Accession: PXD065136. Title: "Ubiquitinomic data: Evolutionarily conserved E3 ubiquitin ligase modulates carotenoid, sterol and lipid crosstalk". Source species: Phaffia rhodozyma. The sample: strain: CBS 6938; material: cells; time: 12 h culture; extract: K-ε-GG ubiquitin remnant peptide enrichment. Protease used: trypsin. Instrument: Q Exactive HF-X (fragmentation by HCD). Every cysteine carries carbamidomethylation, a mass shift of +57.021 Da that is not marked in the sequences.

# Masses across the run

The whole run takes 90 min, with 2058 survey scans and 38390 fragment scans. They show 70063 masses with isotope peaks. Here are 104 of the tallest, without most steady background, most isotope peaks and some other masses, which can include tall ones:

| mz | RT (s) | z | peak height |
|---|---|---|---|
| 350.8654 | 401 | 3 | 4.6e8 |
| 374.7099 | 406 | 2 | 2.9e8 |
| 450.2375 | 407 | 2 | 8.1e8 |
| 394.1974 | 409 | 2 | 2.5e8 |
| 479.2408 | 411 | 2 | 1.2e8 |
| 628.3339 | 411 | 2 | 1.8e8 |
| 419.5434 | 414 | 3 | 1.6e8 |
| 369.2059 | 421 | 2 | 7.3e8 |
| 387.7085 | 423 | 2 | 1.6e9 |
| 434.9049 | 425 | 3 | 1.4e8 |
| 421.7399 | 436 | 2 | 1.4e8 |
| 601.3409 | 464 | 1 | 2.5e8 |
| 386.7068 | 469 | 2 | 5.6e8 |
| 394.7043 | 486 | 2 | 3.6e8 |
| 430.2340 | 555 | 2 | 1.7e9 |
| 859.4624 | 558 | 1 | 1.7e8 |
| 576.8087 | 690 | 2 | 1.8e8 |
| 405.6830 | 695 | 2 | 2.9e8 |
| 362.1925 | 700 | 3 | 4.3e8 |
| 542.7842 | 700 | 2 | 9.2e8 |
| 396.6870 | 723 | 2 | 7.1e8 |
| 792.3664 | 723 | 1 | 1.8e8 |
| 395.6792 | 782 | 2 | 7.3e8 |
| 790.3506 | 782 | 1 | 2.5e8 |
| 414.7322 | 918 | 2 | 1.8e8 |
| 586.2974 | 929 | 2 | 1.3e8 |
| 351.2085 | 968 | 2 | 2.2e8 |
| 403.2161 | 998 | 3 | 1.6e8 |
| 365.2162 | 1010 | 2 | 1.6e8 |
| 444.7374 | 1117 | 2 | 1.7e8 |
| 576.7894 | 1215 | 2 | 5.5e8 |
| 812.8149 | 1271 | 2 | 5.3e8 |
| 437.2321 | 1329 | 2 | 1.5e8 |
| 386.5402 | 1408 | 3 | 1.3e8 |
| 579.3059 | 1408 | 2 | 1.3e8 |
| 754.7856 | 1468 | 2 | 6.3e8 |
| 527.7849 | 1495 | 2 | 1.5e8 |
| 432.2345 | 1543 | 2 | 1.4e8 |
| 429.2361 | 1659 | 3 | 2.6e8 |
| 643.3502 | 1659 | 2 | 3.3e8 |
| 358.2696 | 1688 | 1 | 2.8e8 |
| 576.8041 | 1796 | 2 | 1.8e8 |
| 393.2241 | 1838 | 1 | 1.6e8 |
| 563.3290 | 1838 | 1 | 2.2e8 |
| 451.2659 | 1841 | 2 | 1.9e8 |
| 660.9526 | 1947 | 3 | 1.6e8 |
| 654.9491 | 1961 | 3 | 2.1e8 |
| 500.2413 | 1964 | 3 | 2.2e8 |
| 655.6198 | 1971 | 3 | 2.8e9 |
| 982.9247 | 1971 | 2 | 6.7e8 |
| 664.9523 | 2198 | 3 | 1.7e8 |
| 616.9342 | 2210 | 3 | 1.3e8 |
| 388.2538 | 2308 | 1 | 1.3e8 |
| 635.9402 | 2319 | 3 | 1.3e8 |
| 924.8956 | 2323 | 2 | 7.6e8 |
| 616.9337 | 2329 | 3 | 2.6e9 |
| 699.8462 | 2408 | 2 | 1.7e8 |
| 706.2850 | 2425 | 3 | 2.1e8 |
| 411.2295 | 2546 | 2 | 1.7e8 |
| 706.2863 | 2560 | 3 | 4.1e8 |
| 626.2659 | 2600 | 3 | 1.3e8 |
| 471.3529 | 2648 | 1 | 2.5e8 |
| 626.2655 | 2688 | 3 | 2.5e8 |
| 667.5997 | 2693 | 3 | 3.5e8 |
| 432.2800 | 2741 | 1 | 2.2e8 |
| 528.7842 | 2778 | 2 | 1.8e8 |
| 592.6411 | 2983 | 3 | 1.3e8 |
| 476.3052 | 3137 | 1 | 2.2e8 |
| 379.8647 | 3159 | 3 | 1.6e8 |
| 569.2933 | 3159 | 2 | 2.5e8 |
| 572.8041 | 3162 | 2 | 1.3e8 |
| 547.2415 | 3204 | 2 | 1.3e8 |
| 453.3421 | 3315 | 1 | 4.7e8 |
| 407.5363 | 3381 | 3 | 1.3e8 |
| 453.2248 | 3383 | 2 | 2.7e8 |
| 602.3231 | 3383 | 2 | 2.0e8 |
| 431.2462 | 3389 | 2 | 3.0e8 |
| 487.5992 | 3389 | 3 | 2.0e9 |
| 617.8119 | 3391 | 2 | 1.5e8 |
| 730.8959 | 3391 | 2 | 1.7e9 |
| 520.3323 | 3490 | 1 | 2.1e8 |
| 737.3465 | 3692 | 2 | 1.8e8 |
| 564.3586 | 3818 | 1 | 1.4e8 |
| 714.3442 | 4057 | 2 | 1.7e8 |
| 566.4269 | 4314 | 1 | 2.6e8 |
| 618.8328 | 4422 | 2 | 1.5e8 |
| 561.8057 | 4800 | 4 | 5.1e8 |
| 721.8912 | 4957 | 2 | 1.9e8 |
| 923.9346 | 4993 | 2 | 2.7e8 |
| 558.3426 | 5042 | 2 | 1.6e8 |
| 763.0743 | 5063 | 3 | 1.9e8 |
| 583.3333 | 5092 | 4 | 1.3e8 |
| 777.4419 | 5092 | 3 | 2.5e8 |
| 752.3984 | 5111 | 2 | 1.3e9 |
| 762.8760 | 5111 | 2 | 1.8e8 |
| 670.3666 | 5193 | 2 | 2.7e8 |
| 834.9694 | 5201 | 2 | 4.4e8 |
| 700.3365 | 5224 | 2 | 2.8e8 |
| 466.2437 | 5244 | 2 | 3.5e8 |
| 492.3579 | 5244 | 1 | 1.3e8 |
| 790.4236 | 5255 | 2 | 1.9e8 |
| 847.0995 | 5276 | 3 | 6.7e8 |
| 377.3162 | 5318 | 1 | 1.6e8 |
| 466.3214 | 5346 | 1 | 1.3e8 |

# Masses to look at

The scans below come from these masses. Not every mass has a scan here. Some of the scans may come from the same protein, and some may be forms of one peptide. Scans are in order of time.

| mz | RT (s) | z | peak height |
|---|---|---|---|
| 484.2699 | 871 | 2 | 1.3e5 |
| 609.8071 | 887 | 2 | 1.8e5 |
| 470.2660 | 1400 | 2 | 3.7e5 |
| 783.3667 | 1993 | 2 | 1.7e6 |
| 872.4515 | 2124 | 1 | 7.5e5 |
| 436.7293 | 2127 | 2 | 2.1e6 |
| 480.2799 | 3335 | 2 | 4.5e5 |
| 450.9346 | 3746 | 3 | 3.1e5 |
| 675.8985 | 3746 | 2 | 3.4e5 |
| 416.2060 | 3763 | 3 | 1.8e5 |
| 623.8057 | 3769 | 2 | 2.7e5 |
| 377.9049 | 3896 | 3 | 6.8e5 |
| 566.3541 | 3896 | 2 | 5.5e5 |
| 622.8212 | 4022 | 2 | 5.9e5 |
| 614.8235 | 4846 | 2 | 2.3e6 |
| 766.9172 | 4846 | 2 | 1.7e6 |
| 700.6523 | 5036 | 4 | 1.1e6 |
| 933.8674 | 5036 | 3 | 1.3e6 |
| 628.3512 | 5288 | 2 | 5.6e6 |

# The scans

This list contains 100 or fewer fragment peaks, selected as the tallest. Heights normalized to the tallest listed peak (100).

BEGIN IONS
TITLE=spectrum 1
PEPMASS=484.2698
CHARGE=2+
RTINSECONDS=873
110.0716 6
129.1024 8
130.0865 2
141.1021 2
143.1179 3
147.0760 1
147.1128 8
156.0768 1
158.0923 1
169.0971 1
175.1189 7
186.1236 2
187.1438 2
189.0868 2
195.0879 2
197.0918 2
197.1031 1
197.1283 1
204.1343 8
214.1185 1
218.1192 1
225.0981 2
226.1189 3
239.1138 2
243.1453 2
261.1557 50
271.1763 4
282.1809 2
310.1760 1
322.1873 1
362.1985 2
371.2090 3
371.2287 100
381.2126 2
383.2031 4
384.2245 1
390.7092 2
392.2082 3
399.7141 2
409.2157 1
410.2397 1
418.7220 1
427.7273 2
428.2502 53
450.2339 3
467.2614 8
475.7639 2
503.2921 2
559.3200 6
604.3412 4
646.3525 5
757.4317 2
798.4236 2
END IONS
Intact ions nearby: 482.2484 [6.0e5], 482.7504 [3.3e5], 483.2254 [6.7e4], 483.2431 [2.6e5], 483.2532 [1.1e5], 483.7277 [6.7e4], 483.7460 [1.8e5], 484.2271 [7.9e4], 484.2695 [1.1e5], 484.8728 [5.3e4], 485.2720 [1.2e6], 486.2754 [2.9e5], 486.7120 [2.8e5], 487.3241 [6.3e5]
Explained peaks: 175.1189: y1+, 559.3200: y5+, 646.3525: y6+, 392.2082: y7++, 427.7273: y8++, 322.1873: b3+, 409.2157: b4+, 158.0923: y1-NH3+, 383.2031: y7-H2O++, 418.7220: y8-H2O++, 110.0716: imm. H
Peptide: IAHSPISSR, probability 0.90

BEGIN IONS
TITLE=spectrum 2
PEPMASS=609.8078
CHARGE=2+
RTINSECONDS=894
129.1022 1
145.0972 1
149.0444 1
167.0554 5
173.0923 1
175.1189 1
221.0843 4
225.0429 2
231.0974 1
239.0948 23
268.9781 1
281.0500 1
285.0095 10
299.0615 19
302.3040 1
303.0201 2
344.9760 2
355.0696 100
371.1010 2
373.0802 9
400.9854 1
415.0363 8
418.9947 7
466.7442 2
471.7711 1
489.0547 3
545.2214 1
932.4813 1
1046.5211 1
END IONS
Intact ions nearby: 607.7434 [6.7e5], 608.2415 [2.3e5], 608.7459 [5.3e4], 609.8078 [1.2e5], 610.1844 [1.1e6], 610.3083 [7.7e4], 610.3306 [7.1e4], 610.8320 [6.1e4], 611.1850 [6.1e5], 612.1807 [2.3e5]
Explained peaks: 175.1189: y1+, 932.4813: y9+, 466.7442: y9++, 1046.5211: y11+, 173.0923: b2+, 145.0972: a2+
Peptide: TAGGPSSQSSAIR, probability 0.70

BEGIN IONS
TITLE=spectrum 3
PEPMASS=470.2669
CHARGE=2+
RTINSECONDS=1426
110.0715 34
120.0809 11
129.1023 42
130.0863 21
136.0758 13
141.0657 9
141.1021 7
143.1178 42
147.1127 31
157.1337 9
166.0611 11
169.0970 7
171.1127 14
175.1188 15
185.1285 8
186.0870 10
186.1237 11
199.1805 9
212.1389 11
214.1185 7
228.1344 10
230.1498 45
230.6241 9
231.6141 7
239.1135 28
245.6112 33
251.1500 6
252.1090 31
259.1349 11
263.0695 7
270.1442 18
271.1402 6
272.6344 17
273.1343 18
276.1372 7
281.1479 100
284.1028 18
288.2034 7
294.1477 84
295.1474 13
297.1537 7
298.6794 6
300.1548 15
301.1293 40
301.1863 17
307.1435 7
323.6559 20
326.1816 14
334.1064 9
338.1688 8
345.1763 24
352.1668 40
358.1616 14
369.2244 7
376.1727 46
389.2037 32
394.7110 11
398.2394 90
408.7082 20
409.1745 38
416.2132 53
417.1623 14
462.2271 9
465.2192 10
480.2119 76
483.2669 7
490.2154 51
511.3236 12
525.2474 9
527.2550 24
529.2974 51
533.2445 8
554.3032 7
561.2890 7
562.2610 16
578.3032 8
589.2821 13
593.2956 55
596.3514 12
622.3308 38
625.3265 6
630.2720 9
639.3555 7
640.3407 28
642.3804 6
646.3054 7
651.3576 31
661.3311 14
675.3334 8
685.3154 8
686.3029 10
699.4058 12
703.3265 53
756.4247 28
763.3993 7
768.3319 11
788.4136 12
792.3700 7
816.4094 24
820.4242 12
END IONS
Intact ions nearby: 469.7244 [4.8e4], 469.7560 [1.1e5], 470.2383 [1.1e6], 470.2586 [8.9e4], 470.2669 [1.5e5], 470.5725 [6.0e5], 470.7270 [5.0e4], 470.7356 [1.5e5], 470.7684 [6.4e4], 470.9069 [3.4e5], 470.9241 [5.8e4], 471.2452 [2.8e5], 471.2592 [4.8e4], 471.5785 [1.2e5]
Explained peaks: 147.1127: y1+, 301.1863: y3+, 398.2394: y4+, 511.3236: y5+, 186.0870: b3+, 129.1023: y1-H2O+, 130.0863: y1-NH3+, 186.1237: y2-H2O+
Peptide: GGAGSVIPPGK, probability 0.80

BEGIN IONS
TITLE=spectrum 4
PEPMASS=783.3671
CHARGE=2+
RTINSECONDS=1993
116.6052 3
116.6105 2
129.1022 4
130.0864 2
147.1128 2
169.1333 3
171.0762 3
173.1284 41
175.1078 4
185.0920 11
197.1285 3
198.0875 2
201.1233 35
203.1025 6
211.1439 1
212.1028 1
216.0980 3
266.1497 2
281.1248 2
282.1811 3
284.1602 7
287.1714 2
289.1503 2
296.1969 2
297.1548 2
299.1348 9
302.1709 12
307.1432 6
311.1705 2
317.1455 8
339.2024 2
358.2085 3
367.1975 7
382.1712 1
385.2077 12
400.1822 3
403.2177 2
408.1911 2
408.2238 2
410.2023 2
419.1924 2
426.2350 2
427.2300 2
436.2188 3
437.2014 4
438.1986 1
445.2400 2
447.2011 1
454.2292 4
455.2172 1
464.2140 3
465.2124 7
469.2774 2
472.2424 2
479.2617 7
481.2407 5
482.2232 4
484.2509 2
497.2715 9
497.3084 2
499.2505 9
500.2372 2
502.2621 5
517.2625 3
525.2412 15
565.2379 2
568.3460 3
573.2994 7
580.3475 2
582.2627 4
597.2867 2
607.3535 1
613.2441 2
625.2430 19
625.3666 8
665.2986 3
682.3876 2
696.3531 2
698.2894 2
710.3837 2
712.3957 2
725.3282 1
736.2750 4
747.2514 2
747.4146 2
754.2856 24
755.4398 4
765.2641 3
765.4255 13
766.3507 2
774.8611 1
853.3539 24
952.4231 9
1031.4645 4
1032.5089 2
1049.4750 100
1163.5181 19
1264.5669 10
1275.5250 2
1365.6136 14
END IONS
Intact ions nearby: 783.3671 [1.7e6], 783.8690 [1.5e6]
Explained peaks: 147.1128: y1+, 307.1432: y2+, 408.1911: y3+, 465.2124: y4+, 625.2430: y5+, 754.2856: y6+, 853.3539: y7+, 952.4231: y8+, 1049.4750: y9+, 525.2412: y9++, 1163.5181: y10+, 582.2627: y10++, 1264.5669: y11+, 1365.6136: y12+, 201.1233: b2+, 302.1709: b3+, 403.2177: b4+, 517.2625: b5+, 129.1022: y1-H2O+, 130.0864: y1-NH3+, 447.2011: y4-H2O+, 736.2750: y6-H2O+, 1031.4645: y9-H2O+, 284.1602: b3-H2O+, 385.2077: b4-H2O+, 499.2505: b5-H2O+, 500.2372: b5-NH3+, 597.2867: b6-NH3+, 696.3531: b7-NH3+, 173.1284: a2+, 774.8611: p-NH3++, 169.1333: internal PV-CO, 175.1078: internal TT-CO, 185.0920: internal TT-H2O, 197.1285: internal PV, 198.0875: internal TN-H2O, 203.1025: internal TT, 212.1028: internal NP, 216.0980: internal TN, 296.1969: internal PVV, 299.1348: internal TTN-H2O, 311.1705: internal NPV, 317.1455: internal TTN
Peptide: TVTTNPVVECGTCK, probability 0.99

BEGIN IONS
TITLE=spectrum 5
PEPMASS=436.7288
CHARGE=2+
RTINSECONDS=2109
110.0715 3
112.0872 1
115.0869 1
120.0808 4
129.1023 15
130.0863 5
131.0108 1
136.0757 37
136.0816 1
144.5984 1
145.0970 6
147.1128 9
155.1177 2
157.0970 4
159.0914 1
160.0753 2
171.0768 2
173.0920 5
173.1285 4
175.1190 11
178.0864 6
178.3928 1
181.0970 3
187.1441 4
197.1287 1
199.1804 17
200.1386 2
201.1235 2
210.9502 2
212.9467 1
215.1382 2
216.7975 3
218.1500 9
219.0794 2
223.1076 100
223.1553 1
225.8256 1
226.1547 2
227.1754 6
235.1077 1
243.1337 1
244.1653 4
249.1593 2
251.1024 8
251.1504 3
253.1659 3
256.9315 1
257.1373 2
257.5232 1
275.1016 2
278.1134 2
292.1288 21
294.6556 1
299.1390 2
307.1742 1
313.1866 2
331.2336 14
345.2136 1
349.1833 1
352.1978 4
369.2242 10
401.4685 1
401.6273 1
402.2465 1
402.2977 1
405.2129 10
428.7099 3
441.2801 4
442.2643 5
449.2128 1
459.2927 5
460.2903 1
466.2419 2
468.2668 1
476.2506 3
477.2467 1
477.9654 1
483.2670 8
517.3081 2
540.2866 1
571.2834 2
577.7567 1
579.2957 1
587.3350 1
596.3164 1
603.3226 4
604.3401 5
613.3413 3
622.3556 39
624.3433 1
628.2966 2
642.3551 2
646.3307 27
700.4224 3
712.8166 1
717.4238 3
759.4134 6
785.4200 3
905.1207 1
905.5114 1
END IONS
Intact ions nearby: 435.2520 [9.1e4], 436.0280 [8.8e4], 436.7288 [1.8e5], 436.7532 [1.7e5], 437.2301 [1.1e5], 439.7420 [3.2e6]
Explained peaks: 147.1128: y1+, 218.1500: y2+, 331.2336: y3+, 459.2927: y4+, 622.3556: y5+, 785.4200: y6+, 251.1024: b2+, 129.1023: y1-H2O+, 130.0863: y1-NH3+, 200.1386: y2-H2O+, 201.1235: y2-NH3+, 441.2801: y4-H2O+, 442.2643: y4-NH3+, 223.1076: a2+, 292.1288: internal YQ, 313.1866: internal QLA, 405.2129: internal YQL, 476.2506: internal YQLA, 136.0757: imm. Y
Peptide: SYYQLAK, probability 0.99

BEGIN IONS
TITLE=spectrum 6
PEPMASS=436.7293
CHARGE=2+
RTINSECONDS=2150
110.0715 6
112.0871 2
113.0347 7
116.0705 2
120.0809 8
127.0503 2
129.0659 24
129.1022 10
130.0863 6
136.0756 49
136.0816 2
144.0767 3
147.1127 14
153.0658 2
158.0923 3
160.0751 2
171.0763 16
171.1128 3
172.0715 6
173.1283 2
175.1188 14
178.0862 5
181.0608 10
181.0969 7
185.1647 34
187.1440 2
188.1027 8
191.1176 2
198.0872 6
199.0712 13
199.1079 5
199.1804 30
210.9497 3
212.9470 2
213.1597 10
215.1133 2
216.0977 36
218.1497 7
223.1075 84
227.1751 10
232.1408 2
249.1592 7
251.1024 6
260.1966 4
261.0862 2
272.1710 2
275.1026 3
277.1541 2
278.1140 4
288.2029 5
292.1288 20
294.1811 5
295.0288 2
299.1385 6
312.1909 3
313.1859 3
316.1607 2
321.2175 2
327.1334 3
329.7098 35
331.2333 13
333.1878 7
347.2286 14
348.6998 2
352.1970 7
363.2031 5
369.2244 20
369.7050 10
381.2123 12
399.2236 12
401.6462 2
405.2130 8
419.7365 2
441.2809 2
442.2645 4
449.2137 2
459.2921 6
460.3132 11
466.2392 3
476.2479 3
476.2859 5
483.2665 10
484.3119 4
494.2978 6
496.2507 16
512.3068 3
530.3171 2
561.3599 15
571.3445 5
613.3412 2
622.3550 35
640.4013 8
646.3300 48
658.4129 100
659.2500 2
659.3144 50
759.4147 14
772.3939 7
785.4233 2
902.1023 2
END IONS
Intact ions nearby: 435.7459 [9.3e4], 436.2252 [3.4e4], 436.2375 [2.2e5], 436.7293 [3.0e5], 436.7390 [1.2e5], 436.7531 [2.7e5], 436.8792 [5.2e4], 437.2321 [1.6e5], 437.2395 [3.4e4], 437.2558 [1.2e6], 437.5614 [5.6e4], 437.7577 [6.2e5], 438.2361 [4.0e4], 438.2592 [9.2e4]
Same precursor as scan 5. Recurring here: that scan's b2+, y1+, y2+, y3+, y4+, y5+ and y6+.
Explained peaks: 147.1127: y1+, 218.1497: y2+, 331.2333: y3+, 459.2921: y4+, 622.3550: y5+, 785.4233: y6+, 251.1024: b2+, 129.1022: y1-H2O+, 130.0863: y1-NH3+, 441.2809: y4-H2O+, 442.2645: y4-NH3+, 223.1075: a2+, 313.1859: internal QLA, 405.2130: internal YQL, 476.2479: internal YQLA, 136.0756: imm. Y
Peptide: SYYQLAK, probability 0.99
Another precursor seems to contribute: VLYYTGR (2+, m/z 436.24): 175.1188: y1+, 213.1597: b2+, 232.1408: y2+, 333.1878: y3+, 496.2507: y4+, 659.3144: y5+, 772.3939: y6+

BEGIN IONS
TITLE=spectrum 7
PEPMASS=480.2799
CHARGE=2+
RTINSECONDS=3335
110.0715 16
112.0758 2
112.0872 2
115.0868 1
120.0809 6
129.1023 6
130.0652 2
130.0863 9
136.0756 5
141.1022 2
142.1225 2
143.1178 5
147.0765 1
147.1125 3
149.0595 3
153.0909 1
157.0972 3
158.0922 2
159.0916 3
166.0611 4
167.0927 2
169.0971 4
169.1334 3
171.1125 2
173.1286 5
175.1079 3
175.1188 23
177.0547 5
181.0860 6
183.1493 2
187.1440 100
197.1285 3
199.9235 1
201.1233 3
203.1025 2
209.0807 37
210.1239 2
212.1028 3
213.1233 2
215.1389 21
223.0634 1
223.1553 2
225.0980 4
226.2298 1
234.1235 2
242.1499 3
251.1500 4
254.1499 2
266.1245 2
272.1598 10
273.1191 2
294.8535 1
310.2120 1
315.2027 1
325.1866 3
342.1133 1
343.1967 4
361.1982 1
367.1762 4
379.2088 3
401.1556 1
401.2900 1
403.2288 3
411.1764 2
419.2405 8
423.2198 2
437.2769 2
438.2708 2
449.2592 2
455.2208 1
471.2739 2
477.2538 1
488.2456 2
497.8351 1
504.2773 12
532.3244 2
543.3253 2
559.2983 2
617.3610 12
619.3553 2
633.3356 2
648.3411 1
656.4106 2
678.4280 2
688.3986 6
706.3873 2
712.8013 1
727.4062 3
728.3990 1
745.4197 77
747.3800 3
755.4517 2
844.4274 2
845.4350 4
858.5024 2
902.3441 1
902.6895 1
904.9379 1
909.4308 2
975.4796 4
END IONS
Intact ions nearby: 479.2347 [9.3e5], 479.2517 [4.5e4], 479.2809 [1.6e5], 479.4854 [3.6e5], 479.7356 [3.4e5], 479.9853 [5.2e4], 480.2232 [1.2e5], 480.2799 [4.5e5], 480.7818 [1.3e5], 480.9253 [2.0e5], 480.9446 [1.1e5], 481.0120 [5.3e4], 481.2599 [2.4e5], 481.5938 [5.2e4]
Explained peaks: 175.1188: y1+, 403.2288: y3+, 504.2773: y4+, 617.3610: y5+, 688.3986: y6+, 745.4197: y7+, 858.5024: y8+, 215.1389: b2+, 272.1598: b3+, 343.1967: b4+, 158.0922: y1-NH3+, 273.1191: y2-NH3+, 727.4062: y7-H2O+, 728.3990: y7-NH3+, 197.1285: b2-H2O+, 254.1499: b3-H2O+, 325.1866: b4-H2O+, 438.2708: b5-H2O+, 187.1440: a2+, 315.2027: a4+, 471.2739: p-H2O++, 143.1178: internal LG-CO, 171.1125: internal LG, 242.1499: internal LGA, 112.0872: imm. R-NH3
Peptide: TLGALTIDR, probability 0.99

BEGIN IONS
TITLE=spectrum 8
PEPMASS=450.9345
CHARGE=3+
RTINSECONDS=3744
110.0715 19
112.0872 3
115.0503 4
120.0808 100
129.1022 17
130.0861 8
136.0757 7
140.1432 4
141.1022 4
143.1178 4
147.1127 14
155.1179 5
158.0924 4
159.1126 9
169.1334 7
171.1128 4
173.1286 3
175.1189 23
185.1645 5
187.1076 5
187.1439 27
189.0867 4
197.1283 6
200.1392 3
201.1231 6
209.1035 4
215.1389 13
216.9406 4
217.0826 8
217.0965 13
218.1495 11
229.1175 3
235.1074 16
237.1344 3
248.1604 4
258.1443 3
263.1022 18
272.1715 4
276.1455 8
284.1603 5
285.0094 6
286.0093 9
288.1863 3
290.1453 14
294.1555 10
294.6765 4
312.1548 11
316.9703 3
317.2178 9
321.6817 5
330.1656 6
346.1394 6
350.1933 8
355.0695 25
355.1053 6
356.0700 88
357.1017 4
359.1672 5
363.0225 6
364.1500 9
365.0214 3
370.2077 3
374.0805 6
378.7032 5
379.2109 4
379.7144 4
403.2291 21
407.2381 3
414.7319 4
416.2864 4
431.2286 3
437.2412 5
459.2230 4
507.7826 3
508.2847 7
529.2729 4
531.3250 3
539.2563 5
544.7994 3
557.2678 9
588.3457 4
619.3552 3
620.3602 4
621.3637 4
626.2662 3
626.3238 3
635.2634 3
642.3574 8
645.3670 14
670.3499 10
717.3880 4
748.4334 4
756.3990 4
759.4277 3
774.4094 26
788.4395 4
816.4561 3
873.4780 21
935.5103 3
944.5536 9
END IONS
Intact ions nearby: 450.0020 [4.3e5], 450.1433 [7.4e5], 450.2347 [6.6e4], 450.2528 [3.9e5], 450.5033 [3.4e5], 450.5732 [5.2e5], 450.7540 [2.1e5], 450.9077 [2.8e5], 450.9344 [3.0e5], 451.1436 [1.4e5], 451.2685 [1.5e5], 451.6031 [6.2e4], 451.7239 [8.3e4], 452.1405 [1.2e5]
Explained peaks: 147.1127: y1+, 218.1495: y2+, 317.2178: y3+, 159.1126: y3++, 416.2864: y4+, 748.4334: y7+, 944.5536: y9+, 619.3552: y12++, 171.1128: b2+, 407.2381: b4+, 788.4395: b8+, 935.5103: b9+, 129.1022: y1-H2O+, 130.0861: y1-NH3+, 200.1392: y2-H2O+, 201.1231: y2-NH3+, 143.1178: a2+, 294.1555: internal GVH, 529.2729: internal PVANF, 110.0715: imm. H, 120.0808: imm. F
Peptide: LGVHPVANFVVAK, probability 0.99
Another precursor seems to contribute: SDRPTLLSVAHTSLATK (4+, m/z 450.00): 248.1604: y2+, 359.1672: b3+, 557.2678: b5+, 620.3602: y6+, 670.3499: b6+

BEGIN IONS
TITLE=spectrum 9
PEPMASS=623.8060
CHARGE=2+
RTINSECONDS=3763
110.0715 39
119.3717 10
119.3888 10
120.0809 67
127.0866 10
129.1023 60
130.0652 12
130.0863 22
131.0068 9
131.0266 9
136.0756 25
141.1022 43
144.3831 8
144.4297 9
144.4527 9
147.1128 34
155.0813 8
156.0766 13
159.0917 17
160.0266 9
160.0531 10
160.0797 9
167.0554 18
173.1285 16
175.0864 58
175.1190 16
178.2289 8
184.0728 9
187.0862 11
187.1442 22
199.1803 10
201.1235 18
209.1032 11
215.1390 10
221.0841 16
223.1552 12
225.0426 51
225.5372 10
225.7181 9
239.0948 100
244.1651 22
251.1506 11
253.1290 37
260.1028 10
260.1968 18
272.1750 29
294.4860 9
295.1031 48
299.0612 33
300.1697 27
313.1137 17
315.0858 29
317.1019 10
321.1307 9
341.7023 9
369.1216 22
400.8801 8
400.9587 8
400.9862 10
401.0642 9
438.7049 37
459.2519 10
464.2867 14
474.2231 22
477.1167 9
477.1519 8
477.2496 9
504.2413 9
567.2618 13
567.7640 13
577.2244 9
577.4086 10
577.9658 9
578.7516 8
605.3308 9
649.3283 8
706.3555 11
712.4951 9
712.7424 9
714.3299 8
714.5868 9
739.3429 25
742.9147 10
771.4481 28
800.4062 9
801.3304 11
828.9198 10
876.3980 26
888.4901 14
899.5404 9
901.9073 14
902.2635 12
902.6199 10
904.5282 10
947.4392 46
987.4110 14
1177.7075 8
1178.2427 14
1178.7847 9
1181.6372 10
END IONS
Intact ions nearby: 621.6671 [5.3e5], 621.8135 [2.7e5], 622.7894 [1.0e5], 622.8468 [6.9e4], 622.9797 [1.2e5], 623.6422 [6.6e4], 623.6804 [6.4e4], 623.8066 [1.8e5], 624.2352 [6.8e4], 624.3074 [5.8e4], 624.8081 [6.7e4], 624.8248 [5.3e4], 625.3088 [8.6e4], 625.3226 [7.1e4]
Explained peaks: 147.1128: y1+, 260.1968: y2+, 464.2867: y4+, 739.3429: y6+, 876.3980: y7+, 438.7049: y7++, 947.4392: y8+, 474.2231: y8++, 567.2618: y9++, 300.1697: b2+, 987.4110: b8+, 129.1023: y1-H2O+, 130.0863: y1-NH3+, 272.1750: a2+, 110.0715: imm. H, 120.0809: imm. F, 159.0917: imm. W, 567.7640: y9++ isotope
Peptide: LWAHCDGFLK, probability 0.99

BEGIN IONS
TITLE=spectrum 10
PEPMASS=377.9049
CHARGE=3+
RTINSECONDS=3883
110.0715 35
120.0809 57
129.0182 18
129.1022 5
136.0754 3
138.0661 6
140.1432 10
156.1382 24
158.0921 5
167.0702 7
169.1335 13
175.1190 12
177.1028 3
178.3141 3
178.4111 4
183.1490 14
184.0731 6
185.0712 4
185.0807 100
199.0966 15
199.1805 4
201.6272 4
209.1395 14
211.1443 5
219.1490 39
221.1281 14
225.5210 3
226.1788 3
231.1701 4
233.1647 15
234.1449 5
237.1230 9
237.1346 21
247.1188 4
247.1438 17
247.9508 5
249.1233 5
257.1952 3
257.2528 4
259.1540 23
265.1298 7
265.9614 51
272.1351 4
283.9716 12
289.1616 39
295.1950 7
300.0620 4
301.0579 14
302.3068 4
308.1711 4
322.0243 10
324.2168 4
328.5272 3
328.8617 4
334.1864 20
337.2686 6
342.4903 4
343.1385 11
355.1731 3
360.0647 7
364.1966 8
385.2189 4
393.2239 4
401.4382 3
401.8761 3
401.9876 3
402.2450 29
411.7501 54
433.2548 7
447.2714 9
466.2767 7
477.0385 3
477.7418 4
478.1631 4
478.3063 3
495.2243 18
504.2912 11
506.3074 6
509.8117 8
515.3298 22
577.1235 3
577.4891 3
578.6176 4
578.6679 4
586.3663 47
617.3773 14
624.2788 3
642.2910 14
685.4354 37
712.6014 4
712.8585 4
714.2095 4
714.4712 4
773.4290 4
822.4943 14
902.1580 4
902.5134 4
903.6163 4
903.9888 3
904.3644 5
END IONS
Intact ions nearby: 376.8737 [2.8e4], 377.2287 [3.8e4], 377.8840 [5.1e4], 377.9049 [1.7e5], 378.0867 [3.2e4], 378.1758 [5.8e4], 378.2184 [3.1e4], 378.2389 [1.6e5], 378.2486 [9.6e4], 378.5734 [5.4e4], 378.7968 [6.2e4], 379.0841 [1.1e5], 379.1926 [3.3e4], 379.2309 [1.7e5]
Explained peaks: 175.1190: y1+, 289.1616: y3+, 402.2450: y4+, 201.6272: y4++, 515.3298: y5+, 586.3663: y6+, 685.4354: y7+, 822.4943: y8+, 411.7501: y8++, 509.8117: y10++, 211.1443: b2+, 447.2714: b4+, 617.3773: b6+, 158.0921: y1-NH3+, 272.1351: y3-NH3+, 385.2189: y4-NH3+, 183.1490: a2+, 308.1711: internal HVA, 334.1864: internal PVH, 433.2548: internal PVHV, 504.2912: internal PVHVA, 110.0715: imm. H
Peptide: IPVHVALLGGR, probability 0.99

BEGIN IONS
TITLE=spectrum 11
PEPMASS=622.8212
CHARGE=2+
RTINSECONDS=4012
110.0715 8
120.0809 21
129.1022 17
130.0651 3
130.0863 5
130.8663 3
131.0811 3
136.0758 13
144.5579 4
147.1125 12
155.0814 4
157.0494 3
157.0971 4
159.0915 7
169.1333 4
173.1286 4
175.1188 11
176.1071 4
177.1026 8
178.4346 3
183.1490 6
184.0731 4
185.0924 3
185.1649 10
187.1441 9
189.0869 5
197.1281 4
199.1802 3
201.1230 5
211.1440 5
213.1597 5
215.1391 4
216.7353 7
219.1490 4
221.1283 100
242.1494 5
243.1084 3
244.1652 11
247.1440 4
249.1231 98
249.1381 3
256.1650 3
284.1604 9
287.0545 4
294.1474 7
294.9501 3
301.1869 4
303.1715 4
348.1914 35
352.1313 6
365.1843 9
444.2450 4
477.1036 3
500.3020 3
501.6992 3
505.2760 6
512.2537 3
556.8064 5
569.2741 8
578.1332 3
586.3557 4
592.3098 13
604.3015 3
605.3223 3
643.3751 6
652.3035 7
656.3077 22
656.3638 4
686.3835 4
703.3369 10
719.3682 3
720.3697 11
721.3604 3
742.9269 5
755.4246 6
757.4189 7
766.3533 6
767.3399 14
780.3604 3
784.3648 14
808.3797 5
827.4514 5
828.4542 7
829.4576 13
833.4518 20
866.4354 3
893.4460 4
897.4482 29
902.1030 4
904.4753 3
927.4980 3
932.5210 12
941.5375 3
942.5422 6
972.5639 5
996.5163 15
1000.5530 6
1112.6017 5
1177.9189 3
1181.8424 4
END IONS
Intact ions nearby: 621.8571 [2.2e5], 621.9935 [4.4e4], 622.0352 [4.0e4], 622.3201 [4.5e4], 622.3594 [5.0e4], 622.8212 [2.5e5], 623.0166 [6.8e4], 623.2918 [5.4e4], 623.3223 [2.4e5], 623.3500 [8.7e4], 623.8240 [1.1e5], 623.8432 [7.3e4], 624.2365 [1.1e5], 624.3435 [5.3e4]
Explained peaks: 147.1125: y1+, 294.1474: y2+, 365.1843: y3+, 512.2537: y4+, 569.2741: y5+, 656.3077: y6+, 784.3648: y7+, 897.4482: y8+, 996.5163: y9+, 249.1231: b2+, 348.1914: b3+, 129.1022: y1-H2O+, 130.0863: y1-NH3+, 301.1869: y3-CH4SO+, 505.2760: y5-CH4SO+, 592.3098: y6-CH4SO+, 720.3697: y7-CH4SO+, 766.3533: y7-H2O+, 767.3399: y7-NH3+, 833.4518: y8-CH4SO+, 932.5210: y9-CH4SO+, 221.1283: a2+, 185.1649: internal VI-CO, 213.1597: internal VI, 219.1490: internal FV-CO, 242.1494: internal IQ, 247.1440: internal FV, 120.0809: imm. F
Peptide: TFVIQSGFAM[Oxidation]K, probability 0.99
Another precursor seems to contribute: GFM[Oxidation]LQGGDFTR (2+, m/z 622.79): 175.1188: y1+, 352.1313: b3+, 652.3035: y6+, 780.3604: y7+, 893.4460: y8+

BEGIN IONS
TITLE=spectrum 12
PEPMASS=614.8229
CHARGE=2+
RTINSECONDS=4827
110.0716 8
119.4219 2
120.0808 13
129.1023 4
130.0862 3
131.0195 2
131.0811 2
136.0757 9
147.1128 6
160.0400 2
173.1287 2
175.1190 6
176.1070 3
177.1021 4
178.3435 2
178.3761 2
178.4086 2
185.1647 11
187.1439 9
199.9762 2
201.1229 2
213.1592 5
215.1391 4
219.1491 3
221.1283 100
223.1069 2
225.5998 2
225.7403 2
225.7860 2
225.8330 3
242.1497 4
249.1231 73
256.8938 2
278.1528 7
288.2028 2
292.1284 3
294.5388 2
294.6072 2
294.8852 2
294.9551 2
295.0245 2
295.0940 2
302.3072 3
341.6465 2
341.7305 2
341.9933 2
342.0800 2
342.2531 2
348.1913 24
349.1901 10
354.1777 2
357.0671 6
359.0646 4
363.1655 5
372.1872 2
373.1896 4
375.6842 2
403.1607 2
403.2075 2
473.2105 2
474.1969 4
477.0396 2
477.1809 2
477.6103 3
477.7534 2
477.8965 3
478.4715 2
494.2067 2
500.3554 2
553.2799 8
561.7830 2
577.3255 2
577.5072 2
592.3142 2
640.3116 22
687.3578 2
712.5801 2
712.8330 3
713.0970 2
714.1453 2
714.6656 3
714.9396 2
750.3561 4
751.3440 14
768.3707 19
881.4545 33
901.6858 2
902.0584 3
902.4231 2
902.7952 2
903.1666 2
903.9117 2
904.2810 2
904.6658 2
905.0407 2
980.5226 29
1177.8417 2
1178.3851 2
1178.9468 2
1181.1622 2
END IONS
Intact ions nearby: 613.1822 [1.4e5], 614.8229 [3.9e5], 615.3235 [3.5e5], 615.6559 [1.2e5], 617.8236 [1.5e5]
Relative to scan 11, this peptide measures about 16.00 Da lighter. Recurring here: that scan's b2+, b3+ and y1+. Moved by the same mass: that scan's y2+ to 278.1528, y3+ to 349.1901, y5+ to 553.2799, y6+ to 640.3116, y7+ to 768.3707.
Explained peaks: 147.1128: y1+, 278.1528: y2+, 349.1901: y3+, 553.2799: y5+, 640.3116: y6+, 768.3707: y7+, 881.4545: y8+, 980.5226: y9+, 249.1231: b2+, 348.1913: b3+, 129.1023: y1-H2O+, 130.0862: y1-NH3+, 750.3561: y7-H2O+, 751.3440: y7-NH3+, 375.6842: y7-H2O++, 221.1283: a2+, 185.1647: internal VI-CO, 213.1592: internal VI, 242.1497: internal IQ, 292.1284: internal SGF, 363.1655: internal SGFA, 120.0808: imm. F
Peptide: TFVIQSGFAMK, probability 0.99

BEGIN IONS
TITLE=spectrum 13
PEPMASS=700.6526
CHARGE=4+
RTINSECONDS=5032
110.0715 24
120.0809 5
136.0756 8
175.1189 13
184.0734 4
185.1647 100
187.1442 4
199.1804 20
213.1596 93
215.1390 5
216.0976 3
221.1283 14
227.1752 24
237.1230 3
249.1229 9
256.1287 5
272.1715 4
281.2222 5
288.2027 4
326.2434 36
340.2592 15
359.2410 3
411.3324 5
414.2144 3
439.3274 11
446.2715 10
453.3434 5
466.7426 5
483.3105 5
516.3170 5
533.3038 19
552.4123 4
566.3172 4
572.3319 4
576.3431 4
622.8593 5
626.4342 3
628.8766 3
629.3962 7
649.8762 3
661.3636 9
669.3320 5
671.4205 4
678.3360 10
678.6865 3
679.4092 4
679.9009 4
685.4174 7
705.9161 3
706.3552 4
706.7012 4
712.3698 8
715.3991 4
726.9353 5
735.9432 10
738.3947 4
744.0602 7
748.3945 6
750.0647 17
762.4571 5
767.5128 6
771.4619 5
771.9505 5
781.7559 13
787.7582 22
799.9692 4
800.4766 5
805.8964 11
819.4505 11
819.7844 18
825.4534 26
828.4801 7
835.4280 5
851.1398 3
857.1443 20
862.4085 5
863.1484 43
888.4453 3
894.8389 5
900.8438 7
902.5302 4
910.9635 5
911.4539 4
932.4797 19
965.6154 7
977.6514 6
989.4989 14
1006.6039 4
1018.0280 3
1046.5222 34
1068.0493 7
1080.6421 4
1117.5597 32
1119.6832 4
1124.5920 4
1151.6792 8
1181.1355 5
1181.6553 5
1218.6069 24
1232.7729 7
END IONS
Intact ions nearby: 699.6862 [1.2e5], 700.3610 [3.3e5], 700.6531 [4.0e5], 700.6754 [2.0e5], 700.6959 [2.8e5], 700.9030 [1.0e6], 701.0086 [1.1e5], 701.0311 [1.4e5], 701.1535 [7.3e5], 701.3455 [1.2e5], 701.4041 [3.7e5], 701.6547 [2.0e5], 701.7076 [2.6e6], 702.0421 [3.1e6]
Explained peaks: 175.1189: y1+, 288.2027: y2+, 359.2410: y3+, 446.2715: y4+, 533.3038: y5+, 661.3636: y6+, 748.3945: y7+, 835.4280: y8+, 932.4797: y9+, 466.7426: y9++, 989.4989: y10+, 1046.5222: y11+, 1117.5597: y12+, 1218.6069: y13+, 678.3360: y14++, 805.8964: y17++, 910.9635: y19++, 678.6865: y21+++, 1068.0493: y22++, 712.3698: y22+++, 1124.5920: y23++, 750.0647: y23+++, 1181.1355: y24++, 787.7582: y24+++, 825.4534: y25+++, 863.1484: y26+++, 900.8438: y27+++, 213.1596: b2+, 326.2434: b3+, 439.3274: b4+, 552.4123: b5+, 669.3320: y14-H2O++, 185.1647: a2+, 411.3324: a4+, 187.1442: internal LT-CO, 199.1804: internal LL-CO, 215.1390: internal LT, 216.0976: internal SQ, 227.1752: internal LL, 256.1287: internal PSA, 340.2592: internal LLL, 453.3434: internal LLLL, 110.0715: imm. H
Peptide: VLLLLLTGRPIPSAHTAGGPSSQSSAIR, probability 0.99

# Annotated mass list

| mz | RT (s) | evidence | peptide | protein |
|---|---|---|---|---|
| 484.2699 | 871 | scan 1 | IAHSPISSR | Nucleolar protein 9 (A0A0F7SMQ6) |
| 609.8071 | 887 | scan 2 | TAGGPSSQSSAIR (uncertain) | Nucleolar protein 9 (A0A0F7SMQ6), if the peptide is right |
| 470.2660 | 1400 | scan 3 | GGAGSVIPPGK (uncertain) | DnaJ homolog 1, mitochondrial (A0A0F7SJQ0), if the peptide is right |
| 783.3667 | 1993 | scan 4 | TVTTNPVVECGTCK | DnaJ homolog 1, mitochondrial (A0A0F7SJQ0) |
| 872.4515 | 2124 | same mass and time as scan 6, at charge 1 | SYYQLAK | DnaJ homolog 1, mitochondrial (A0A0F7SJQ0) |
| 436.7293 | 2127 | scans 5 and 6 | SYYQLAK | DnaJ homolog 1, mitochondrial (A0A0F7SJQ0) |
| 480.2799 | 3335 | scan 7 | TLGALTIDR | Nucleolar protein 9 (A0A0F7SMQ6) |
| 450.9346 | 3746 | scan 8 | LGVHPVANFVVAK | Nucleolar protein 9 (A0A0F7SMQ6) |
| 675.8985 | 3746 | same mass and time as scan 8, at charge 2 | LGVHPVANFVVAK | Nucleolar protein 9 (A0A0F7SMQ6) |
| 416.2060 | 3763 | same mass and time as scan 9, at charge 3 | LWAHCDGFLK | Nucleolar protein 9 (A0A0F7SMQ6) |
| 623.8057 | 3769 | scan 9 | LWAHCDGFLK | Nucleolar protein 9 (A0A0F7SMQ6) |
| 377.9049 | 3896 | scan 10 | IPVHVALLGGR | DnaJ homolog 1, mitochondrial (A0A0F7SJQ0) |
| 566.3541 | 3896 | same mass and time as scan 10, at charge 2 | IPVHVALLGGR | DnaJ homolog 1, mitochondrial (A0A0F7SJQ0) |
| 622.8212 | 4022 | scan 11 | TFVIQSGFAM[Oxidation]K | DnaJ homolog 1, mitochondrial (A0A0F7SJQ0) |
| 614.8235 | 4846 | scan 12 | TFVIQSGFAMK | DnaJ homolog 1, mitochondrial (A0A0F7SJQ0) |
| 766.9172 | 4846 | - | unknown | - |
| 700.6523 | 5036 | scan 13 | VLLLLLTGRPIPSAHTAGGPSSQSSAIR | Nucleolar protein 9 (A0A0F7SMQ6) |
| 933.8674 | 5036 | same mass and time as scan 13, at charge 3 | VLLLLLTGRPIPSAHTAGGPSSQSSAIR | Nucleolar protein 9 (A0A0F7SMQ6) |
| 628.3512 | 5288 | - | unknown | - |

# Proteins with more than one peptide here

- Scans 1, 7, 8, 9 and 13: 5 peptides of Nucleolar protein 9 (A0A0F7SMQ6, Phaffia rhodozyma). These scans cover residues 202-210, 263-290, 447-459, 644-652 and 695-704 of its 899 residues. Scan 2 may belong here too.
- Scans 4, 5, 6, 10, 11 and 12: 4 peptides of DnaJ homolog 1, mitochondrial (A0A0F7SJQ0, Phaffia rhodozyma). These scans cover residues 96-102, 233-246, 269-279 and 371-381 of its 522 residues. Scan 3 may belong here too.